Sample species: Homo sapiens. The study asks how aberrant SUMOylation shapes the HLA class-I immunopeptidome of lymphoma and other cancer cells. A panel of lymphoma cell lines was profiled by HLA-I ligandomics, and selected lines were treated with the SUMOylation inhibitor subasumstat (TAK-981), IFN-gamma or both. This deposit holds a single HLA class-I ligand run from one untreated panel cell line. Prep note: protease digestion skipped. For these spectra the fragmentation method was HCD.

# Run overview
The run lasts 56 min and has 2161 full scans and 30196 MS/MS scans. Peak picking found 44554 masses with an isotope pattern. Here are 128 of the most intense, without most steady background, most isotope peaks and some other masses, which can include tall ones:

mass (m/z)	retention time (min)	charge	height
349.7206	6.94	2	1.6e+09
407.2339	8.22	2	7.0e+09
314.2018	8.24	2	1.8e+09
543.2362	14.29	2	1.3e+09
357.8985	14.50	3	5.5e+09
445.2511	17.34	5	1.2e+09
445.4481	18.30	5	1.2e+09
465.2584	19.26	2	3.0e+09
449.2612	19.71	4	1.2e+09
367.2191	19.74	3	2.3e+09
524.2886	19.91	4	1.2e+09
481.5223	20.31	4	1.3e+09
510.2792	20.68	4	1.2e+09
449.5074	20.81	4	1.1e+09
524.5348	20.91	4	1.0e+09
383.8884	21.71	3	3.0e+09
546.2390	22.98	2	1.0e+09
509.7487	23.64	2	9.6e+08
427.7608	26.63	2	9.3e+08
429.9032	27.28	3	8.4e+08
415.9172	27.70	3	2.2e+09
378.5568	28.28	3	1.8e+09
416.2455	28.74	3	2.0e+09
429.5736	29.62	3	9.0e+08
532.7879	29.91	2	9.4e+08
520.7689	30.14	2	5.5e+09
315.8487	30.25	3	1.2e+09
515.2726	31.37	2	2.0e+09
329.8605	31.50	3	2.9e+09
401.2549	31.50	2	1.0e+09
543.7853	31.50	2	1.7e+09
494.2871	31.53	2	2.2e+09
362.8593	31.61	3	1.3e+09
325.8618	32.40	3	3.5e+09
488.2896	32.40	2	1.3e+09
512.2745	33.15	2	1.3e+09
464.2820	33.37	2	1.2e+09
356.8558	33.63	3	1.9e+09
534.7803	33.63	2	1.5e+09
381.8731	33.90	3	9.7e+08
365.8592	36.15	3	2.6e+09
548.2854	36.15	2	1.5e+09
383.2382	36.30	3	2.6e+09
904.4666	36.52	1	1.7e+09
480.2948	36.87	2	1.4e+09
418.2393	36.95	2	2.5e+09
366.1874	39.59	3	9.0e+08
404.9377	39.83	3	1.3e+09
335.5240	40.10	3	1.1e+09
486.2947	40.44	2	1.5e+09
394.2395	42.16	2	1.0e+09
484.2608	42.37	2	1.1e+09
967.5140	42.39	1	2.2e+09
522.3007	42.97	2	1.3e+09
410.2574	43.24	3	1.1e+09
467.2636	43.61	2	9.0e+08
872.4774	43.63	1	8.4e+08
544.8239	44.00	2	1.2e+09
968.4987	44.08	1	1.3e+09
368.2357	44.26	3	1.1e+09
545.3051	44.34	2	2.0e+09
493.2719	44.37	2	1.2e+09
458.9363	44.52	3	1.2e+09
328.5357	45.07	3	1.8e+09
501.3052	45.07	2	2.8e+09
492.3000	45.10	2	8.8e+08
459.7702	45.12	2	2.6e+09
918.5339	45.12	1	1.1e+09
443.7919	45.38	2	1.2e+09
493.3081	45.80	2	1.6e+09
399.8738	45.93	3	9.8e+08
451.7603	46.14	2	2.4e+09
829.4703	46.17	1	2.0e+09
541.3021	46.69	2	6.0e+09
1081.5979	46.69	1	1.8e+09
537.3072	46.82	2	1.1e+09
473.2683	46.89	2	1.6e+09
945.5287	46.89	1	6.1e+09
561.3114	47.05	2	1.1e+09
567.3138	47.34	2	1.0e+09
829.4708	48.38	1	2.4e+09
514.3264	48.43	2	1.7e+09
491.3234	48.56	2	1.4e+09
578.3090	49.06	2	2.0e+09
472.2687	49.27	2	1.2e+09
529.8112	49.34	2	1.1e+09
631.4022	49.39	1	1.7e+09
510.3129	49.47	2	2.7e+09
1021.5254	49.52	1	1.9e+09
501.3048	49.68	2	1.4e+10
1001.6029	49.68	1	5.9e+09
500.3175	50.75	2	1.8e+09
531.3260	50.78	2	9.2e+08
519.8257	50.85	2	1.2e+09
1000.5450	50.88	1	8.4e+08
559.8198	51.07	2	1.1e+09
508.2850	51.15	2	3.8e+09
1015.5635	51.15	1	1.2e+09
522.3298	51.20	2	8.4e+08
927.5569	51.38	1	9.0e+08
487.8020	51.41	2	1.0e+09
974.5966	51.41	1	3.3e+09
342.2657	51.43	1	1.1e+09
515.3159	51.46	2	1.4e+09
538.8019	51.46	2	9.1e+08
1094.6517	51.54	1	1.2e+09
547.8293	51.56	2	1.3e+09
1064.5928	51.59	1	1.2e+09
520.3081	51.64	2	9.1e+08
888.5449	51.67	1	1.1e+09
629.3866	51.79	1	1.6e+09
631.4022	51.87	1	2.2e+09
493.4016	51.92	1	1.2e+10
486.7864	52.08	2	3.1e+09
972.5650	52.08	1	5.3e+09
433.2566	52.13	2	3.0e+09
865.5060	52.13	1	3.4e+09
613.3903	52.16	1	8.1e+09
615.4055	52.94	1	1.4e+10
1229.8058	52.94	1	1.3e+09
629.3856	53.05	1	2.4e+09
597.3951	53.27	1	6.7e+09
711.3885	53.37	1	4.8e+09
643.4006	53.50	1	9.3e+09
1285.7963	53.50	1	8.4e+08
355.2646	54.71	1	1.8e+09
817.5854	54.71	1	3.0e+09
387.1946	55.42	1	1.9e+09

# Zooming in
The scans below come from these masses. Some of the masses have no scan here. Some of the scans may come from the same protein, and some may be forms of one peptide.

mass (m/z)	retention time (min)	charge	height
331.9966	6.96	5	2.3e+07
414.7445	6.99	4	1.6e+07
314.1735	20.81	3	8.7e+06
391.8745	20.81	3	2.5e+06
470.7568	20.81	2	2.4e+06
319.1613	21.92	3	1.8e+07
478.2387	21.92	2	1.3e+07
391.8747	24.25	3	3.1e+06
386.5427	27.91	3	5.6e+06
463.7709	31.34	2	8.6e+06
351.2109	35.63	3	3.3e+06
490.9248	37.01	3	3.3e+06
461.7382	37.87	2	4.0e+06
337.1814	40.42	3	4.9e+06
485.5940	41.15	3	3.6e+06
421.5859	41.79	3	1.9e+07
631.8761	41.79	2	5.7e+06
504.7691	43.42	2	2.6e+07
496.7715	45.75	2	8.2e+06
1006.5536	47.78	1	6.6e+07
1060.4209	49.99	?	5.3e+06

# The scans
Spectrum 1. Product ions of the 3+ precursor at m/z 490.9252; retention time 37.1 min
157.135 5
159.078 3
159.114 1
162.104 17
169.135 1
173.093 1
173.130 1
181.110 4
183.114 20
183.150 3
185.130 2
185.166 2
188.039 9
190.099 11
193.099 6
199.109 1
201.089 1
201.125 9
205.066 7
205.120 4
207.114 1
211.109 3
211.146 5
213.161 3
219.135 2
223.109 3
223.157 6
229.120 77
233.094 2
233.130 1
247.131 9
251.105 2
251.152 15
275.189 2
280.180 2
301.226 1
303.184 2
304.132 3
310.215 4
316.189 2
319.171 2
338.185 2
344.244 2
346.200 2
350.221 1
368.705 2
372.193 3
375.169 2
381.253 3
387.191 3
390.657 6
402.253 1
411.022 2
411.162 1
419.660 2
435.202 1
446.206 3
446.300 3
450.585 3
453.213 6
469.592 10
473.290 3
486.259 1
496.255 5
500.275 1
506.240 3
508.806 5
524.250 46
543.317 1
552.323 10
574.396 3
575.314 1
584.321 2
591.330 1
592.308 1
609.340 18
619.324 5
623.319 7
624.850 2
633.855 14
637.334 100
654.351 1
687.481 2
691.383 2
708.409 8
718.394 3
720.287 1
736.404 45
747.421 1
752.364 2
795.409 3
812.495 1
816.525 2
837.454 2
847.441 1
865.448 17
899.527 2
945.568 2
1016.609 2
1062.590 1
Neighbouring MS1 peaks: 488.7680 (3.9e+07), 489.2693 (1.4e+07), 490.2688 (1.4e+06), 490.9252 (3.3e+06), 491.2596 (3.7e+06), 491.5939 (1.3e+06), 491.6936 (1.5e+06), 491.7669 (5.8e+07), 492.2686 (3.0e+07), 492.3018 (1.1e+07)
Peptide: GM[+15.9949]YSAEELKKLSV 90%
Protein: DNA-directed RNA polymerase I subunit RPA1 (POLR1A, O95602)
Peak labels:
- 633.855: y11^2
- 552.323: y10^2
- 469.592: p-CH4SO^3
- 205.066: b2
- 508.806: y9^2
- 205.120: y2
- 473.290: y8^2
- 574.396: y5
- 304.132: b3-CH4SO
- 446.300: y4
- 816.525: y7
- 344.244: y6^2
- 687.481: y6
- 945.568: y8
- 624.850: y11-H2O^2
- 1016.609: y9
- 543.317: y10-H2O^2
- 720.287: b7-CH4SO

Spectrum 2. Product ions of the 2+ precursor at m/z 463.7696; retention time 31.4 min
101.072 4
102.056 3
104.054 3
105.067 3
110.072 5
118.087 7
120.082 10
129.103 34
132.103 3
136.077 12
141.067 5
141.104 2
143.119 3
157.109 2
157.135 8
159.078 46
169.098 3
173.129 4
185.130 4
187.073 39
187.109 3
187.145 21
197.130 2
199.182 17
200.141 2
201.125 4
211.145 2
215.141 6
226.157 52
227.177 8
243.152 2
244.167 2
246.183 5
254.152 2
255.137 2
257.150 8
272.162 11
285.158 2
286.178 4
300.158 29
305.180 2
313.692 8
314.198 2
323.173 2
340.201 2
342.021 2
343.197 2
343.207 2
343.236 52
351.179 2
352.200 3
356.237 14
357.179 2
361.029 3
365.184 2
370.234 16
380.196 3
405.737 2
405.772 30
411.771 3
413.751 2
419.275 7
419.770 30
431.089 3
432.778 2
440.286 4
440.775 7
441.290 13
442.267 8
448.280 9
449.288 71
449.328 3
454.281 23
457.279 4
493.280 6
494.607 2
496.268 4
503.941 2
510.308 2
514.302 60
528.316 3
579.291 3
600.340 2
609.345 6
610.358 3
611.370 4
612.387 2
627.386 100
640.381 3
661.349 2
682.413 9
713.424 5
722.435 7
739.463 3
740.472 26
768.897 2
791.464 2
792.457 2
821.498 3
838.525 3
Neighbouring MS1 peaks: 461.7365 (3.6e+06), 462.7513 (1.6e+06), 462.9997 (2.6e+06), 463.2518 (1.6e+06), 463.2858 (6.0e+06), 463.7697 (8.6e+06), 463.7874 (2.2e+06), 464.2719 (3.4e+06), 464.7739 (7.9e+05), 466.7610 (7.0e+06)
Peptide: DAILGNPKV 90%
Protein: Hemoglobin fetal subunit beta (P02081, Bos taurus) (or a close relative), a common contaminant
Peak labels:
- 627.386: y6
- 514.302: y5
- 343.236: y3
- 159.078: a2
- 187.073: b2
- 300.158: b3
- 740.472: y7
- 272.162: a3
- 118.087: y1
- 246.183: y2
- 457.279: y4
- 610.358: y6-NH3
- 314.198: y6^2
- 340.201: int NPK
- 285.158: int LGN

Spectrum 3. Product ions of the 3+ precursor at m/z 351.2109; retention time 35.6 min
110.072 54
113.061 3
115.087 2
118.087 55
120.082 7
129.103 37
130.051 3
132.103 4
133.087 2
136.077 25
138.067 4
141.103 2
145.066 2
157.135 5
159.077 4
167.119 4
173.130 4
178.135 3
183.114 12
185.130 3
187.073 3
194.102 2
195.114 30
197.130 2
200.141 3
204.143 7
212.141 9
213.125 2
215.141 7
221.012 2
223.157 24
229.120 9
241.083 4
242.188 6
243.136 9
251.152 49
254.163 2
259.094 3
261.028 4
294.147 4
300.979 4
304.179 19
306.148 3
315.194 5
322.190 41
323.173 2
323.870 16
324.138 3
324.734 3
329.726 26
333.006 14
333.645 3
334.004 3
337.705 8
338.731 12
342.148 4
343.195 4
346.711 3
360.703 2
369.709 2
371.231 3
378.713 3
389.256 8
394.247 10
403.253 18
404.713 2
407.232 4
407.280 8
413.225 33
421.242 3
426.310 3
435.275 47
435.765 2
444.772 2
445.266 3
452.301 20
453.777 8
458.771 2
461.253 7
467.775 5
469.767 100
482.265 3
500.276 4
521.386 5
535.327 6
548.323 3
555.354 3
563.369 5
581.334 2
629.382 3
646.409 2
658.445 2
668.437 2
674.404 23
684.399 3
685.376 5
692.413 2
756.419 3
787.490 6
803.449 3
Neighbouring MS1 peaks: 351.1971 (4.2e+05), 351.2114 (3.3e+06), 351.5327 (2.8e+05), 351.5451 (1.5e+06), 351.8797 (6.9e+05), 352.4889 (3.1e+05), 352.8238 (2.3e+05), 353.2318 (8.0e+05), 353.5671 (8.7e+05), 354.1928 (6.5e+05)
Peptide: no confident match

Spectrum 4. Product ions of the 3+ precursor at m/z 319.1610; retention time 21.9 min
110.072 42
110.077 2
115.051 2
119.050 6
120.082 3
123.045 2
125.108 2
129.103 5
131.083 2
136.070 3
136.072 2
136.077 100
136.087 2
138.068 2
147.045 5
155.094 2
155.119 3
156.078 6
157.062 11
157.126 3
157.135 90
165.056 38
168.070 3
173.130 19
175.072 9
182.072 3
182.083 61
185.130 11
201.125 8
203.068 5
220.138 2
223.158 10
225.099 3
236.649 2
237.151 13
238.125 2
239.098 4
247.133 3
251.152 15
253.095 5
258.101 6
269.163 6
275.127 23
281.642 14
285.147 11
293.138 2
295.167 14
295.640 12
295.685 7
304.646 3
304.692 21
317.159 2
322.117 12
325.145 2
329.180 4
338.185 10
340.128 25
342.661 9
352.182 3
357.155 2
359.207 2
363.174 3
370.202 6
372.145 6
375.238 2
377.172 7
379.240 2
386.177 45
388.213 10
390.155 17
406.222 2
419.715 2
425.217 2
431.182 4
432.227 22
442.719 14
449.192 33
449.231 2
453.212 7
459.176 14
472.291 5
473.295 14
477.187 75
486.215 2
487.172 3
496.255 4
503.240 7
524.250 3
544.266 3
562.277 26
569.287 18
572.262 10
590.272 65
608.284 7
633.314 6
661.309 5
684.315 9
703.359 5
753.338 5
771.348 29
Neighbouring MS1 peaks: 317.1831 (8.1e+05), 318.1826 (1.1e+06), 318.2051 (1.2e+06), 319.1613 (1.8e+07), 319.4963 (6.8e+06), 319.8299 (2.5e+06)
Peptide: ALSDHHIY 99%
Protein: Fructose-bisphosphate aldolase A (ALDOA, P04075)
Peak labels:
- 136.077: immonium Y
- 157.135: a2
- 477.187: int SDHH
- 182.083: y1
- 386.177: y6^2
- 110.072: immonium H
- 771.348: y6
- 340.128: int SDH
- 275.127: int HH
- 432.227: y3
- 173.130: int LS-CO
- 569.287: y4
- 390.155: int DHH
- 251.152: int HI
- 442.719: y7^2
- 295.167: y2
- 322.117: int SDH-H2O
- 185.130: b2
- 285.147: y4^2
- 388.213: int HHI
- 223.158: int HI-CO
- 684.315: y5
- 342.661: y5^2
- 175.072: int SD-CO
- 201.125: int LS
- 377.172: y6-H2O^2
- 453.212: int LSDH
- 503.240: int DHHI
- 633.314: a6
- 753.338: y6-H2O
- 203.068: int SD
- 253.095: int DH
- 661.309: b6
- 496.255: a5
- 225.099: int DH-CO
- 524.250: b5
- 247.133: int HH-CO

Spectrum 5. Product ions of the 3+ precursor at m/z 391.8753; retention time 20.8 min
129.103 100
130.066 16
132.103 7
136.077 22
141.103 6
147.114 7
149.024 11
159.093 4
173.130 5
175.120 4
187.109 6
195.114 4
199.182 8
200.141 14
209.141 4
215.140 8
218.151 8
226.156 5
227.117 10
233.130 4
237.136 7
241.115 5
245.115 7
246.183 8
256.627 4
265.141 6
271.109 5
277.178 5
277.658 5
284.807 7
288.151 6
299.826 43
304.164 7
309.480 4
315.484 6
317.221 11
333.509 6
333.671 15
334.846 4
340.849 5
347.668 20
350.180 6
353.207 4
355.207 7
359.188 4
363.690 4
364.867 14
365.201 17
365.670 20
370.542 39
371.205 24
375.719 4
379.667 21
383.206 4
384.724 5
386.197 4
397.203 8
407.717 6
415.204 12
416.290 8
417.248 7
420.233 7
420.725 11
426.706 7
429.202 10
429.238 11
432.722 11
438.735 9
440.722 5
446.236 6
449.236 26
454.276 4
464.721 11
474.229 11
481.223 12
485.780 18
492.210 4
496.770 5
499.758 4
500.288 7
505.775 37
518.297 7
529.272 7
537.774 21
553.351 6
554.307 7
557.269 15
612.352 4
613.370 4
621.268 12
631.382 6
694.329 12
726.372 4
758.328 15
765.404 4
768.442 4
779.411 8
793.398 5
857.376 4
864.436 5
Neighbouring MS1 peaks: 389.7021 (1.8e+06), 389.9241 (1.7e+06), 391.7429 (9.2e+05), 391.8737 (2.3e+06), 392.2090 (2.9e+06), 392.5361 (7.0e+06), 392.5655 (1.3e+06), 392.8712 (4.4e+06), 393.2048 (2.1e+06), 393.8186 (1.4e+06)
Peptide: RMWM[+15.9949]HVAKV 90%
Protein: Tubulinyl-Tyr carboxypeptidase 2 (VASH2, Q86V25)
Peak labels:
- 370.542: p-CH4SO^3
- 379.667: b5^2
- 758.328: b5
- 557.269: b4-CH4SO
- 621.268: b4
- 694.329: b5-CH4SO
- 317.221: y3
- 474.229: b3
- 464.721: b7^2
- 429.202: b6^2
- 416.290: y4
- 246.183: y2
- 446.236: a3
- 288.151: b2
- 553.351: y5
- 277.178: y5^2
- 864.436: b7-CH4SO
- 793.398: b6-CH4SO
- 159.093: immonium W
- 386.197: p-NH3^3

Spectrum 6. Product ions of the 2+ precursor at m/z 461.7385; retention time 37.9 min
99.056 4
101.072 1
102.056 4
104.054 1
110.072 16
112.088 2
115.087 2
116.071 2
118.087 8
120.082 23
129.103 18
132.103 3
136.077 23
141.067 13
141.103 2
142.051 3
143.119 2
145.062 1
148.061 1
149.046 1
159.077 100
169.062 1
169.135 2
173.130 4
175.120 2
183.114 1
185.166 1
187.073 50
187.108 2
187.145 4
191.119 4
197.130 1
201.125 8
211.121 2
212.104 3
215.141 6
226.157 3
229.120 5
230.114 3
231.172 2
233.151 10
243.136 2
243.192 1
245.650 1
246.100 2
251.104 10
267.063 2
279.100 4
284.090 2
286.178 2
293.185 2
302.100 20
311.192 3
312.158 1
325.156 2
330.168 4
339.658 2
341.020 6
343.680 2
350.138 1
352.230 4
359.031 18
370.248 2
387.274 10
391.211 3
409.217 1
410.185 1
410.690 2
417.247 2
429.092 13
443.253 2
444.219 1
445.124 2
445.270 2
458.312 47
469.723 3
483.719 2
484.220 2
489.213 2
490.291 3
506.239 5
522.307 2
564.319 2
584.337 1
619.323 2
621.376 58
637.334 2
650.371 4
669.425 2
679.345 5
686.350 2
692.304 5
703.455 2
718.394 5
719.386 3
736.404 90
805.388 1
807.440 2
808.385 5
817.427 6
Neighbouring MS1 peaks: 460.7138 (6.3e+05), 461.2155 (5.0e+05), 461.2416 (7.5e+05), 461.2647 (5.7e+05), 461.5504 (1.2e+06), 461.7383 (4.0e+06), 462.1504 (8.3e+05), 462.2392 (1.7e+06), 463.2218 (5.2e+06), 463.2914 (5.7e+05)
Peptide: DADYARLV 99%
Protein: DNA-directed RNA polymerase III subunit RPC1 (POLR3A, O14802)
Peak labels:
- 159.077: a2
- 736.404: y6
- 621.376: y5
- 187.073: b2
- 458.312: y4
- 136.077: immonium Y
- 302.100: b3
- 251.104: int DY-CO
- 387.274: y3
- 118.087: y1
- 506.239: int DYAR
- 692.304: b6
- 718.394: y6-H2O
- 279.100: int DY
- 391.211: int YAR
- 311.192: y5^2
- 370.248: y3-NH3
- 231.172: y2
- 284.090: b3-H2O
- 112.088: immonium R-NH3
- 807.440: y7
- 169.062: b2-H2O
- 805.388: b7
- 350.138: int ADY

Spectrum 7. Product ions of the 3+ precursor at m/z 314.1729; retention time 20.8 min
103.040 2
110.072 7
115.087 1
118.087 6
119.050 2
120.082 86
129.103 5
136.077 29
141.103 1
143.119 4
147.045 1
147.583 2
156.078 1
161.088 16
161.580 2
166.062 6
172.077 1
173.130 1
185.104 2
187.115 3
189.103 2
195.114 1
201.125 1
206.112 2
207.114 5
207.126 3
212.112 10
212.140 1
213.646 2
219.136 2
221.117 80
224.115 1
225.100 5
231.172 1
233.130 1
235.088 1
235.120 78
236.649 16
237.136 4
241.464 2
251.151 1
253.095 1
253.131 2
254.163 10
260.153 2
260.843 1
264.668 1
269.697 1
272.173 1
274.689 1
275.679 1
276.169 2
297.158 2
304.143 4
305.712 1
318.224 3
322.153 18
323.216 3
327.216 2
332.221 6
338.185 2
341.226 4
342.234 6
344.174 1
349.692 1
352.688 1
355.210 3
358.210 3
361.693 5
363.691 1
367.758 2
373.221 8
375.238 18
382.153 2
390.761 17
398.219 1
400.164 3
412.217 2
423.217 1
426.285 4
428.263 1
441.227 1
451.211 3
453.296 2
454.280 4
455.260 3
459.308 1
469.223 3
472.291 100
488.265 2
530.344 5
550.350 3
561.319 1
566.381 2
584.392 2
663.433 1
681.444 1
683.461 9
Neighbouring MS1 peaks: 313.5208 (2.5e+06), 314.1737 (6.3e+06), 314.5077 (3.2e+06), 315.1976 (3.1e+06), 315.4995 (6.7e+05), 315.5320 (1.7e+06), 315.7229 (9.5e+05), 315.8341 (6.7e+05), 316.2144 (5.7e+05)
Peptide: PHSFPRTV 99%
Protein: Non-structural maintenance of chromosomes element 4 homolog A (NSMCE4A, Q9NXX6)
Peak labels:
- 472.291: y4
- 120.082: immonium F
- 235.120: b2
- 375.238: y3
- 322.153: b3
- 236.649: y4^2
- 254.163: int PR
- 110.072: immonium H
- 118.087: y1
- 225.100: int HS
- 361.693: b6^2
- 304.143: b3-H2O
- 454.280: y4-H2O
- 469.223: b4
- 451.211: b4-H2O
- 358.210: y3-NH3
- 207.126: a2
- 355.210: int PRT
- 455.260: y4-NH3
- 219.136: y2
- 412.217: b7^2
- 488.265: int SFPR
- 161.580: b3^2
- 441.227: a4
- 352.688: b6-H2O^2
- 201.125: y2-H2O

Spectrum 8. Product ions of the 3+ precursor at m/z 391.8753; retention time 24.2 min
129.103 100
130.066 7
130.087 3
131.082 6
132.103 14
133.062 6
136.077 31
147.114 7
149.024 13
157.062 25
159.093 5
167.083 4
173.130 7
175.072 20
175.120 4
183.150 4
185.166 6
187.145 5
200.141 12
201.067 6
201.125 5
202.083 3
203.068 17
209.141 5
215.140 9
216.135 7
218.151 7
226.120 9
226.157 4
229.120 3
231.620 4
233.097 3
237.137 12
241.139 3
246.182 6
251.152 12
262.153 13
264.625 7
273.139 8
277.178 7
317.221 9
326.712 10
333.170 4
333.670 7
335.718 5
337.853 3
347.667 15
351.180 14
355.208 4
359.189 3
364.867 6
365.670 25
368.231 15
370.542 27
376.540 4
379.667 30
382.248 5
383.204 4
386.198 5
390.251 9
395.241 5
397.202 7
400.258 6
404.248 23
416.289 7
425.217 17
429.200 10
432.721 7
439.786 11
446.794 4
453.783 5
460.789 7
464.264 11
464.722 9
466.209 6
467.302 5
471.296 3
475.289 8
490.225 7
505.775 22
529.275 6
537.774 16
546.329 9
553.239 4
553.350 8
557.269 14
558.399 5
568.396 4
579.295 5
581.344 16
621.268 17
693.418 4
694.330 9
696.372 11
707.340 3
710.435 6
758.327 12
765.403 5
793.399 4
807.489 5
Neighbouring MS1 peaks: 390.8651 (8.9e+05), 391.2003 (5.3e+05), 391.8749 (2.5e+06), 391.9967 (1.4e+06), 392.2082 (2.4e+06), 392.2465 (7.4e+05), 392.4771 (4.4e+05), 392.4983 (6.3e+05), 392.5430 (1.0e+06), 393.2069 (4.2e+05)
Same precursor as scan 5, but 3 min later. A modification may sit on another residue here, which would move the fragments between the two sites. The peaks in common include scan 5's b5^2, b6^2, b7^2, y2, y3, y4, y5 and y5^2.
Peptide: RM[+15.9949]WMHVAKV 80%; RMWM[+15.9949]HVAKV 5%
Protein: Tubulinyl-Tyr carboxypeptidase 2 (VASH2, Q86V25)
Peak labels for the first candidate:
- 379.667: b5^2
- 370.542: p-CH4SO^3
- 621.268: b4
- 557.269: b4-CH4SO
- 758.327: b5
- 429.200: b6^2
- 464.722: b7^2
- 317.221: y3
- 694.330: b5-CH4SO
- 553.350: y5
- 416.289: y4
- 490.225: b3
- 277.178: y5^2
- 246.182: y2
- 386.198: p-NH3^3
- 159.093: immonium W
- 793.399: b6-CH4SO

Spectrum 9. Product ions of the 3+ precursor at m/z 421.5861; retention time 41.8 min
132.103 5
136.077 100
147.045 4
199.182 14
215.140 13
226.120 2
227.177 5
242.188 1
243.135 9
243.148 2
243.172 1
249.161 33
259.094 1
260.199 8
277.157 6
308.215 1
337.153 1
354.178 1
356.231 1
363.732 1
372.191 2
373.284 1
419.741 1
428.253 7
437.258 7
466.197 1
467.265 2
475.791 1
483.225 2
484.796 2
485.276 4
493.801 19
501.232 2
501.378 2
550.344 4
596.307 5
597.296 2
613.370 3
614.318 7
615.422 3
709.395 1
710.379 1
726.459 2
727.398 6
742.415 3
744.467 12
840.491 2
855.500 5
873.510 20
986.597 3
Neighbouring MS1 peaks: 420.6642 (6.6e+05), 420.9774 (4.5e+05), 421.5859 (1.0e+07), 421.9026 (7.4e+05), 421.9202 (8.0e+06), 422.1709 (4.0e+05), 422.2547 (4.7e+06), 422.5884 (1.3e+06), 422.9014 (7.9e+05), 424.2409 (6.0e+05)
Peptide: YLLEENKIKL 99%
Protein: Dedicator of cytokinesis protein 11 (DOCK11, Q5JSL3)
Peak labels:
- 136.077: immonium Y
- 249.161: a2
- 873.510: y7
- 493.801: y8^2
- 199.182: int LL-CO
- 215.140: int LE-CO
- 744.467: y6
- 243.135: int LE
- 260.199: y2
- 437.258: y7^2
- 428.253: y7-H2O^2
- 277.157: b2
- 227.177: int LL
- 132.103: y1
- 855.500: y7-H2O
- 485.276: int ENKI
- 550.344: y9^2
- 615.422: y5
- 986.597: y8
- 372.191: int ENK
- 484.796: y8-H2O^2
- 501.378: y4
- 501.232: int EENK
- 726.459: y6-H2O
- 243.148: int NK
- 242.188: y2-H2O
- 373.284: y3
- 363.732: y6-H2O^2
- 356.231: int NKI
- 259.094: int EE
- 354.178: int ENK-H2O
- 243.172: y2-NH3
- 308.215: y5^2

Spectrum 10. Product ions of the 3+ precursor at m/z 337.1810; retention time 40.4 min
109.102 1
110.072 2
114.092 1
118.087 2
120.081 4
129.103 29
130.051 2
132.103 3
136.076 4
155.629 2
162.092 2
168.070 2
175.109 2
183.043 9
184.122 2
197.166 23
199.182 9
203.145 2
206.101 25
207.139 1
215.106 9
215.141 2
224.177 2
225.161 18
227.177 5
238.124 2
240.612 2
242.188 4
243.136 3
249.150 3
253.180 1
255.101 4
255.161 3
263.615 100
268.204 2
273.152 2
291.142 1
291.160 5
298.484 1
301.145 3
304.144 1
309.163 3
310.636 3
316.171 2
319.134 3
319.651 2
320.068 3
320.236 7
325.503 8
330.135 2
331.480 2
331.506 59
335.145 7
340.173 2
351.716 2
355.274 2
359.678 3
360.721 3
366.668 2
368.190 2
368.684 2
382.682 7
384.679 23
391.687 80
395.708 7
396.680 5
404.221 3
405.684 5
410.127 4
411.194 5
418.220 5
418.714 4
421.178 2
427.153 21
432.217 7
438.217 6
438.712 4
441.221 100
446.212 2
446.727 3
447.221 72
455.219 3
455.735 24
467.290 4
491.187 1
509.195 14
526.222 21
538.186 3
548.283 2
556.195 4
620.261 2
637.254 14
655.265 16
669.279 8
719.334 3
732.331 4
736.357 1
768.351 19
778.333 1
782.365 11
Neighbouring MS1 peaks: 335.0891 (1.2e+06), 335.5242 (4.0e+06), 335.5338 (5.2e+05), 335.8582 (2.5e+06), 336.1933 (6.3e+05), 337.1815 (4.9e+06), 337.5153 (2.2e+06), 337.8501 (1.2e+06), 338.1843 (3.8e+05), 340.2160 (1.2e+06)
Peptide: KLIESTSTM 75%
Protein: SWI/SNF-related matrix-associated actin-dependent regulator of chromatin subfamily A containing DEAD/H box 1 (SMARCAD1, Q9H4L7), if the peptide is right
Peak labels:
- 331.506: p-NH3^3
- 526.222: y5
- 768.351: y7
- 225.161: b2-NH3
- 655.265: y6
- 637.254: y6-H2O
- 242.188: b2
- 467.290: b4-NH3
- 355.274: b3
- 224.177: b2-H2O
- 421.178: y4-H2O

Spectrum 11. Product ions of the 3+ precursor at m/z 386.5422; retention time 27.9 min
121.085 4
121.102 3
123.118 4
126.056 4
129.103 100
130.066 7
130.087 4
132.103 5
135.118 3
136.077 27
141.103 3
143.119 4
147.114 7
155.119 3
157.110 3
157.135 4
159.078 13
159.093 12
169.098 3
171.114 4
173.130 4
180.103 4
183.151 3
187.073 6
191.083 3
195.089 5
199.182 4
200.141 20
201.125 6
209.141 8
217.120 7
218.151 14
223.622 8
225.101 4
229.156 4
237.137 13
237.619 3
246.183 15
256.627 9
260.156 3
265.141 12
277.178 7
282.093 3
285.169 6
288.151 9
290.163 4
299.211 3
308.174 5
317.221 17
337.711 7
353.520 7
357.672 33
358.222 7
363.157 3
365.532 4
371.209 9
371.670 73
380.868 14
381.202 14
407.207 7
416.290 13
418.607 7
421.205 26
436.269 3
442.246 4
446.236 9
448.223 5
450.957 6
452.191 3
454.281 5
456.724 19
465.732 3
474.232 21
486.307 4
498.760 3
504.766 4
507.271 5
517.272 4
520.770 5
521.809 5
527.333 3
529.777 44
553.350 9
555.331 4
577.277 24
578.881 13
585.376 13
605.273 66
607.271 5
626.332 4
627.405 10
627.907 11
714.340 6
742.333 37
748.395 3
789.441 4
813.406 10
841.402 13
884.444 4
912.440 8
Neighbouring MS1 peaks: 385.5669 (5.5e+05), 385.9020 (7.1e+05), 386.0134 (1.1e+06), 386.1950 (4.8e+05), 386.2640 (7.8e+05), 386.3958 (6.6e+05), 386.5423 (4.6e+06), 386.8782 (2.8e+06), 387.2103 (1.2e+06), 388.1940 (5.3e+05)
Against scan 5, this peptide measures about 16.00 Da lighter. Recurring here: that scan's b2, b3, y2, y3, y4, y5 and y5^2. Shifted by that mass, divided by the ion's charge: that scan's b4 to 605.273, b5 to 742.333, b5^2 to 371.670, b6^2 to 421.205, b7^2 to 456.724.
Peptide: RMWMHVAKV 99%
Protein: Tubulinyl-Tyr carboxypeptidase 2 (VASH2, Q86V25)
Peak labels:
- 371.670: b5^2
- 605.273: b4
- 742.333: b5
- 421.205: b6^2
- 577.277: a4
- 474.232: b3
- 456.724: b7^2
- 317.221: y3
- 246.183: y2
- 381.202: p-NH3^3+i
- 380.868: p-NH3^3
- 841.402: b6
- 416.290: y4
- 159.093: immonium W
- 813.406: a6
- 553.350: y5
- 446.236: a3
- 288.151: b2
- 912.440: b7
- 277.178: y5^2
- 714.340: a5
- 520.770: b8^2
- 308.174: int HVA
- 229.156: y2-NH3
- 884.444: a7
- 260.156: a2
- 237.619: b3^2
- 436.269: int HVAK
- 363.157: b5-NH3^2
- 299.211: y3-H2O

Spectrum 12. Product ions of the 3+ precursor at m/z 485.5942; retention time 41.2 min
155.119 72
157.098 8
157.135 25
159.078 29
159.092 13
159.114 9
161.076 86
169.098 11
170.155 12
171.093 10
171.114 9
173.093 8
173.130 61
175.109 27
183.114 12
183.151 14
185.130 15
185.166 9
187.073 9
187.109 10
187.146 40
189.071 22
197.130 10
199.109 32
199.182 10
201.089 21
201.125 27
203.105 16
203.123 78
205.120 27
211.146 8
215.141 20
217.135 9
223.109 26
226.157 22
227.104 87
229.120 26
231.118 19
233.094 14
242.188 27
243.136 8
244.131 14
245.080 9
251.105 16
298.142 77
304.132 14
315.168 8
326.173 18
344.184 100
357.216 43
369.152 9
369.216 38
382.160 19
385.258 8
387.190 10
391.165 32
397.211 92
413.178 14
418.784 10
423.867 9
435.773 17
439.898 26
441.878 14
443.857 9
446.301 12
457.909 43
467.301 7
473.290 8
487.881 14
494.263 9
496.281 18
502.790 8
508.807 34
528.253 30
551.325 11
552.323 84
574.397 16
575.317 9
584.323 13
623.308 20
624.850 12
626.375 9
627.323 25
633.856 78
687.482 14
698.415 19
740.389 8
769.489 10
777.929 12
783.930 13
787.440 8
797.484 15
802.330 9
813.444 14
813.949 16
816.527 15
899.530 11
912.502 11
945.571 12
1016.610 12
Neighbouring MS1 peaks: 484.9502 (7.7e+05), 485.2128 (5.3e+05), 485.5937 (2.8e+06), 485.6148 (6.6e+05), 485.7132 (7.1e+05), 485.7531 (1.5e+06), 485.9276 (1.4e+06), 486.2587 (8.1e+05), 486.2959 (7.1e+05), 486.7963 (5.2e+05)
Against scan 1, this peptide measures about 15.99 Da lighter. Recurring here: that scan's y6, y7, y8, y8^2, y9, y9^2, y10^2 and y11^2. Shifted by that mass: that scan's b2 to 189.071.
Peptide: GMYSAEELKKLSV 99%
Protein: DNA-directed RNA polymerase I subunit RPA1 (POLR1A, O95602)
Peak labels:
- 161.076: a2
- 552.323: y10^2
- 633.856: y11^2
- 508.807: y9^2
- 205.120: y2
- 189.071: b2
- 215.141: y4-NH3^2
- 574.397: y5
- 816.527: y7
- 687.482: y6
- 446.301: y4
- 1016.610: y9
- 624.850: y11-H2O^2
- 945.571: y8
- 187.109: y2-H2O
- 473.290: y8^2

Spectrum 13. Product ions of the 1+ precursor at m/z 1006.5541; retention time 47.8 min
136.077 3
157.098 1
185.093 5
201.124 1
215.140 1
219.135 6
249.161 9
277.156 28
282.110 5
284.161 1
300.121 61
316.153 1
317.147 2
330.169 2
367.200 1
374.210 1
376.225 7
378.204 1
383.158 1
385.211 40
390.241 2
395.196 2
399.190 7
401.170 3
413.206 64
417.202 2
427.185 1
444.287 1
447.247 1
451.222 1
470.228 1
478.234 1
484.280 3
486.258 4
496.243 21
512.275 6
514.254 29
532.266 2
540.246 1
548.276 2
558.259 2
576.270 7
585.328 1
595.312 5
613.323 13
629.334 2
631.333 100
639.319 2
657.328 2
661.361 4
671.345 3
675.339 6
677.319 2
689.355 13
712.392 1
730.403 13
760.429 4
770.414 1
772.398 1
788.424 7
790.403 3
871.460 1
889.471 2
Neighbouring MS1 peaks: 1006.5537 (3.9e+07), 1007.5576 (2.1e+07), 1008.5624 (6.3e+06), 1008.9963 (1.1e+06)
Peptide: YLVPSDLTV 50%; YLVPSDITV 50%
Protein: Gamma-aminobutyric acid receptor-associated protein-like 1 (GABARAPL1, Q9H0R8) (or a close relative)
Peak labels for the first candidate:
- 631.333: y6
- 413.206: int PSDL
- 300.121: int PSD
- 514.254: int PSDLT
- 277.156: b2
- 730.403: y7
- 613.323: y6-H2O
- 249.161: a2
- 399.190: int VPSD
- 376.225: b3
- 788.424: b7
- 219.135: y2
- 675.339: b6
- 282.110: int PSD-H2O
- 760.429: a7
- 136.077: immonium Y
- 330.169: int DLT
- 657.328: b6-H2O
- 417.202: int SDLT
- 889.471: b8
- 770.414: b7-H2O
- 316.153: int SDL
- 201.124: y2-H2O
- 284.161: int VPS
- 447.247: y4
- 712.392: y7-H2O
- 871.460: b8-H2O

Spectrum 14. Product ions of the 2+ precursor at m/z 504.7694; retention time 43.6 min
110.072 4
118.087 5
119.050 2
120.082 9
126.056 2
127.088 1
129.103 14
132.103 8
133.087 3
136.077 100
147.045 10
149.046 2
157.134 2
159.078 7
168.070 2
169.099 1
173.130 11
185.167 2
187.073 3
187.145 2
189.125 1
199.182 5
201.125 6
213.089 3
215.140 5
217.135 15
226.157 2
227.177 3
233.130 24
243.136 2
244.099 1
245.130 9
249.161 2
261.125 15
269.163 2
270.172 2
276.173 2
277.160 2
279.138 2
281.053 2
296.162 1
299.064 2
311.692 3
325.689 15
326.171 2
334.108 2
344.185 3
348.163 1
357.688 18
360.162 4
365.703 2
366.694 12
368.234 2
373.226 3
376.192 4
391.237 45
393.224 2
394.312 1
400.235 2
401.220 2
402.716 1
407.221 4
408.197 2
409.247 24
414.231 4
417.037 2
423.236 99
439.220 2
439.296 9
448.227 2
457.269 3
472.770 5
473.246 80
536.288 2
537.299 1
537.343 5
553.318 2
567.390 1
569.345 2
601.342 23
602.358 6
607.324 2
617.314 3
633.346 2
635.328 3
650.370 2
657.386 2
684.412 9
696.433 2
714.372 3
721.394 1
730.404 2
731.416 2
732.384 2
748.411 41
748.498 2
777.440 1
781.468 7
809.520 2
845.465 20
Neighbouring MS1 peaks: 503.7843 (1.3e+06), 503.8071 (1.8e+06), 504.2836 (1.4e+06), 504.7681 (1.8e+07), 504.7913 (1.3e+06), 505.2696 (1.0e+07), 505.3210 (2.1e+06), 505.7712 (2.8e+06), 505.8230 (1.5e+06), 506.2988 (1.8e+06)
Peptide: YPFKPPM[+15.9949]I 99%
Protein: Ubiquitin/ISG15-conjugating enzyme E2 L6 (UBE2L6, O14933)
Peak labels:
- 136.077: immonium Y
- 423.236: y7^2
- 473.246: y4
- 391.237: y7-CH4SO^2
- 748.411: y6
- 233.130: a2
- 409.247: y4-CH4SO
- 601.342: y5
- 845.465: y7
- 261.125: b2
- 217.135: int PF-CO
- 684.412: y6-CH4SO
- 245.130: int PF
- 120.082: immonium F
- 132.103: y1
- 781.468: y7-CH4SO
- 537.343: y5-CH4SO
- 472.770: p-CH4SO^2
- 215.140: y2-CH4SO
- 376.192: y3
- 373.226: int PFK
- 714.372: int PFKPPM[+15.9949]
- 536.288: b4
- 365.703: b6^2
- 226.157: int KP
- 439.220: b7^2
- 279.138: y2
- 408.197: b3
- 276.173: int FK
- 633.346: b5
- 730.404: b6

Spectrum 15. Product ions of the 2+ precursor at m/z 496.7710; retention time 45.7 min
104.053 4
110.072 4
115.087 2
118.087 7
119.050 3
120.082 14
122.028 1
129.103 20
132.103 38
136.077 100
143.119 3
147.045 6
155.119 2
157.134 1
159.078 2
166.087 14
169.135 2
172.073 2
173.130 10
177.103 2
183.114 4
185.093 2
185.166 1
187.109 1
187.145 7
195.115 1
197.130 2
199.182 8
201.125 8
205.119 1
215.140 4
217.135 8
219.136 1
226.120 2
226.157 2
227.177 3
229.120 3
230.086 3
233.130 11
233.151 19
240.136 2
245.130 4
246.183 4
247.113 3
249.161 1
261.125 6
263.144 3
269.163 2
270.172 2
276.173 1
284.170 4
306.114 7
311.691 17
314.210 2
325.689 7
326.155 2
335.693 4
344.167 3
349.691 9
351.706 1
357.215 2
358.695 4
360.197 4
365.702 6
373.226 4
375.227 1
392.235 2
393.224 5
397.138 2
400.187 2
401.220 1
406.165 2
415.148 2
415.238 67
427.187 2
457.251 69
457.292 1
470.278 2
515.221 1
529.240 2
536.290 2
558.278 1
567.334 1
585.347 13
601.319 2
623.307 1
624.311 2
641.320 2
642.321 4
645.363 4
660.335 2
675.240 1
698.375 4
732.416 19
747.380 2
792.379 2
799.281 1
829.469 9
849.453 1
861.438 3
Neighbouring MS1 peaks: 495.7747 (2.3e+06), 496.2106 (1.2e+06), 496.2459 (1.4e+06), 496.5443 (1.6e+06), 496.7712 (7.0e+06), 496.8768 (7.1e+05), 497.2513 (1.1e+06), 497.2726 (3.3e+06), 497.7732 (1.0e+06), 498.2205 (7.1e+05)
Compared with scan 14, this peptide measures about 16.00 Da lighter. The peaks in common include that scan's b2, b4, b6^2 and y1. Moved by the same mass: that scan's y2 to 263.144, y3 to 360.197, y4 to 457.251, y5 to 585.347, y6 to 732.416.
Peptide: YPFKPPMI 99%
Protein: Ubiquitin/ISG15-conjugating enzyme E2 L6 (UBE2L6, O14933)
Peak labels:
- 136.077: immonium Y
- 457.251: y4
- 415.238: y7^2
- 132.103: y1
- 732.416: y6
- 120.082: immonium F
- 585.347: y5
- 233.130: a2
- 829.469: y7
- 217.135: int PF-CO
- 365.702: b6^2
- 261.125: b2
- 245.130: int PF
- 698.375: int PFKPPM
- 360.197: y3
- 373.226: int PFK
- 104.053: immonium M
- 263.144: y2
- 861.438: b7
- 470.278: int PFKP
- 226.157: int KP
- 536.290: b4
- 326.155: int PPM
- 195.115: int PP
- 276.173: int FK
- 567.334: int PFKPP

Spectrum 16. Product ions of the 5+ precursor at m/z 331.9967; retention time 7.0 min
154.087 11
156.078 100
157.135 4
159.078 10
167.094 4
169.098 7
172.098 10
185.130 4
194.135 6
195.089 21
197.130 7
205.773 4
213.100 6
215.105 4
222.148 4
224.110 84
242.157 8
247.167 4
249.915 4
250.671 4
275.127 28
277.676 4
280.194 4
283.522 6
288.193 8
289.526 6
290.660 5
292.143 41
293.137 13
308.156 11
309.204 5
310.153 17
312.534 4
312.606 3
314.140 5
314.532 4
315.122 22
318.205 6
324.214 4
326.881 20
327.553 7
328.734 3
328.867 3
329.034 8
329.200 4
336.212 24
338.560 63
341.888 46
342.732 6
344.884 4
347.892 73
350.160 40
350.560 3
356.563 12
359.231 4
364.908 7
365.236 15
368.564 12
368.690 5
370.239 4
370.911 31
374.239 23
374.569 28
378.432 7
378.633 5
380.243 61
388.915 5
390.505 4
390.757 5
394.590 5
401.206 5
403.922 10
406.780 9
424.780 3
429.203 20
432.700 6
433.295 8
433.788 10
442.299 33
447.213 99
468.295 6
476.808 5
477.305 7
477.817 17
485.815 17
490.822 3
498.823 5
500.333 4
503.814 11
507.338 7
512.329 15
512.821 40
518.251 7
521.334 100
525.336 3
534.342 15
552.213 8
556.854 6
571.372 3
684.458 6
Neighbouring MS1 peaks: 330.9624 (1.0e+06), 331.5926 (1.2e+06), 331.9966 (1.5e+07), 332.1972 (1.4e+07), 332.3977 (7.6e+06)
Peptide: KRSKALKASAPAPGHH 99%
Protein: ATP synthase F(0) complex subunit j, mitochondrial (ATP5MJ, P56378)
Peak labels:
- 156.078: y1
- 521.334: b10^2
- 447.213: y4
- 224.110: y4^2
- 347.892: b10^3
- 380.243: b11^3
- 292.143: int PGH
- 512.821: b10-NH3^2
- 350.160: y3
- 442.299: b8^2
- 275.127: y2-H2O
- 195.089: int GH
- 429.203: y4-H2O
- 485.815: b9^2
- 512.329: b10-H2O^2
- 293.137: y2
- 308.156: y6^2
- 159.078: int AS
- 433.788: b8-NH3^2
- 403.922: b12^3
- 406.780: b7^2
- 433.295: b8-H2O^2
- 242.157: b4-NH3^2
- 477.305: b9-NH3^2
- 518.251: y5
- 169.098: int AP
- 684.458: b6
- 342.732: b6^2
- 476.808: b9-H2O^2
- 250.671: b4^2
- 157.135: int AL-CO
- 277.676: b5-NH3^2
- 205.773: y6^3
- 167.094: int GH-CO
- 500.333: b4
- 185.130: int AL
- 324.214: b9^3
- 571.372: b5

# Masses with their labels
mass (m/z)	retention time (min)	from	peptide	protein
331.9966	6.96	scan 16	KRSKALKASAPAPGHH	ATP5MJ
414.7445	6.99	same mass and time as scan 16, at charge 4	KRSKALKASAPAPGHH	ATP5MJ
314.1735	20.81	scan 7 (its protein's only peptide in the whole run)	PHSFPRTV	NSMCE4A (rests on one peptide)
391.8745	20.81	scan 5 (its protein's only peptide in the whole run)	RMWM[+15.9949]HVAKV	VASH2 (rests on one peptide)
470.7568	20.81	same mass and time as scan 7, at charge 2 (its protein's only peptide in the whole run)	PHSFPRTV	NSMCE4A (rests on one peptide)
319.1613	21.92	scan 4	ALSDHHIY	ALDOA
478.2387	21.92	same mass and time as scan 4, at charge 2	ALSDHHIY	ALDOA
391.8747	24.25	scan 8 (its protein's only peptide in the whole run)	RM[+15.9949]WMHVAKV (site uncertain)	VASH2 (rests on one peptide)
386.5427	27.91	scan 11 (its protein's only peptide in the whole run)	RMWMHVAKV	VASH2 (rests on one peptide)
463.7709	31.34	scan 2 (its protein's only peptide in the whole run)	DAILGNPKV	Hemoglobin fetal subunit beta (P02081) of Bos taurus (or a close relative), a contaminant (rests on one peptide)
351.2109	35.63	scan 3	no label	-
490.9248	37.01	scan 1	GM[+15.9949]YSAEELKKLSV	POLR1A
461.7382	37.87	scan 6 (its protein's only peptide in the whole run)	DADYARLV	POLR3A (rests on one peptide)
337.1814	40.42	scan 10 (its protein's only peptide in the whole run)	KLIESTSTM (uncertain)	SMARCAD1, if the peptide is right (rests on one peptide)
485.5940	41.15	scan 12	GMYSAEELKKLSV	POLR1A
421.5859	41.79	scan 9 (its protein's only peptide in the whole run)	YLLEENKIKL	DOCK11 (rests on one peptide)
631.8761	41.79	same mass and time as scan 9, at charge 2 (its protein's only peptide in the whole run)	YLLEENKIKL	DOCK11 (rests on one peptide)
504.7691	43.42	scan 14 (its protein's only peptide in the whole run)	YPFKPPM[+15.9949]I	UBE2L6 (rests on one peptide)
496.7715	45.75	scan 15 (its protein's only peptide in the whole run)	YPFKPPMI	UBE2L6 (rests on one peptide)
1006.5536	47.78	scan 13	YLVPSDLTV (I or L uncertain)	GABARAPL1 (or a close relative)
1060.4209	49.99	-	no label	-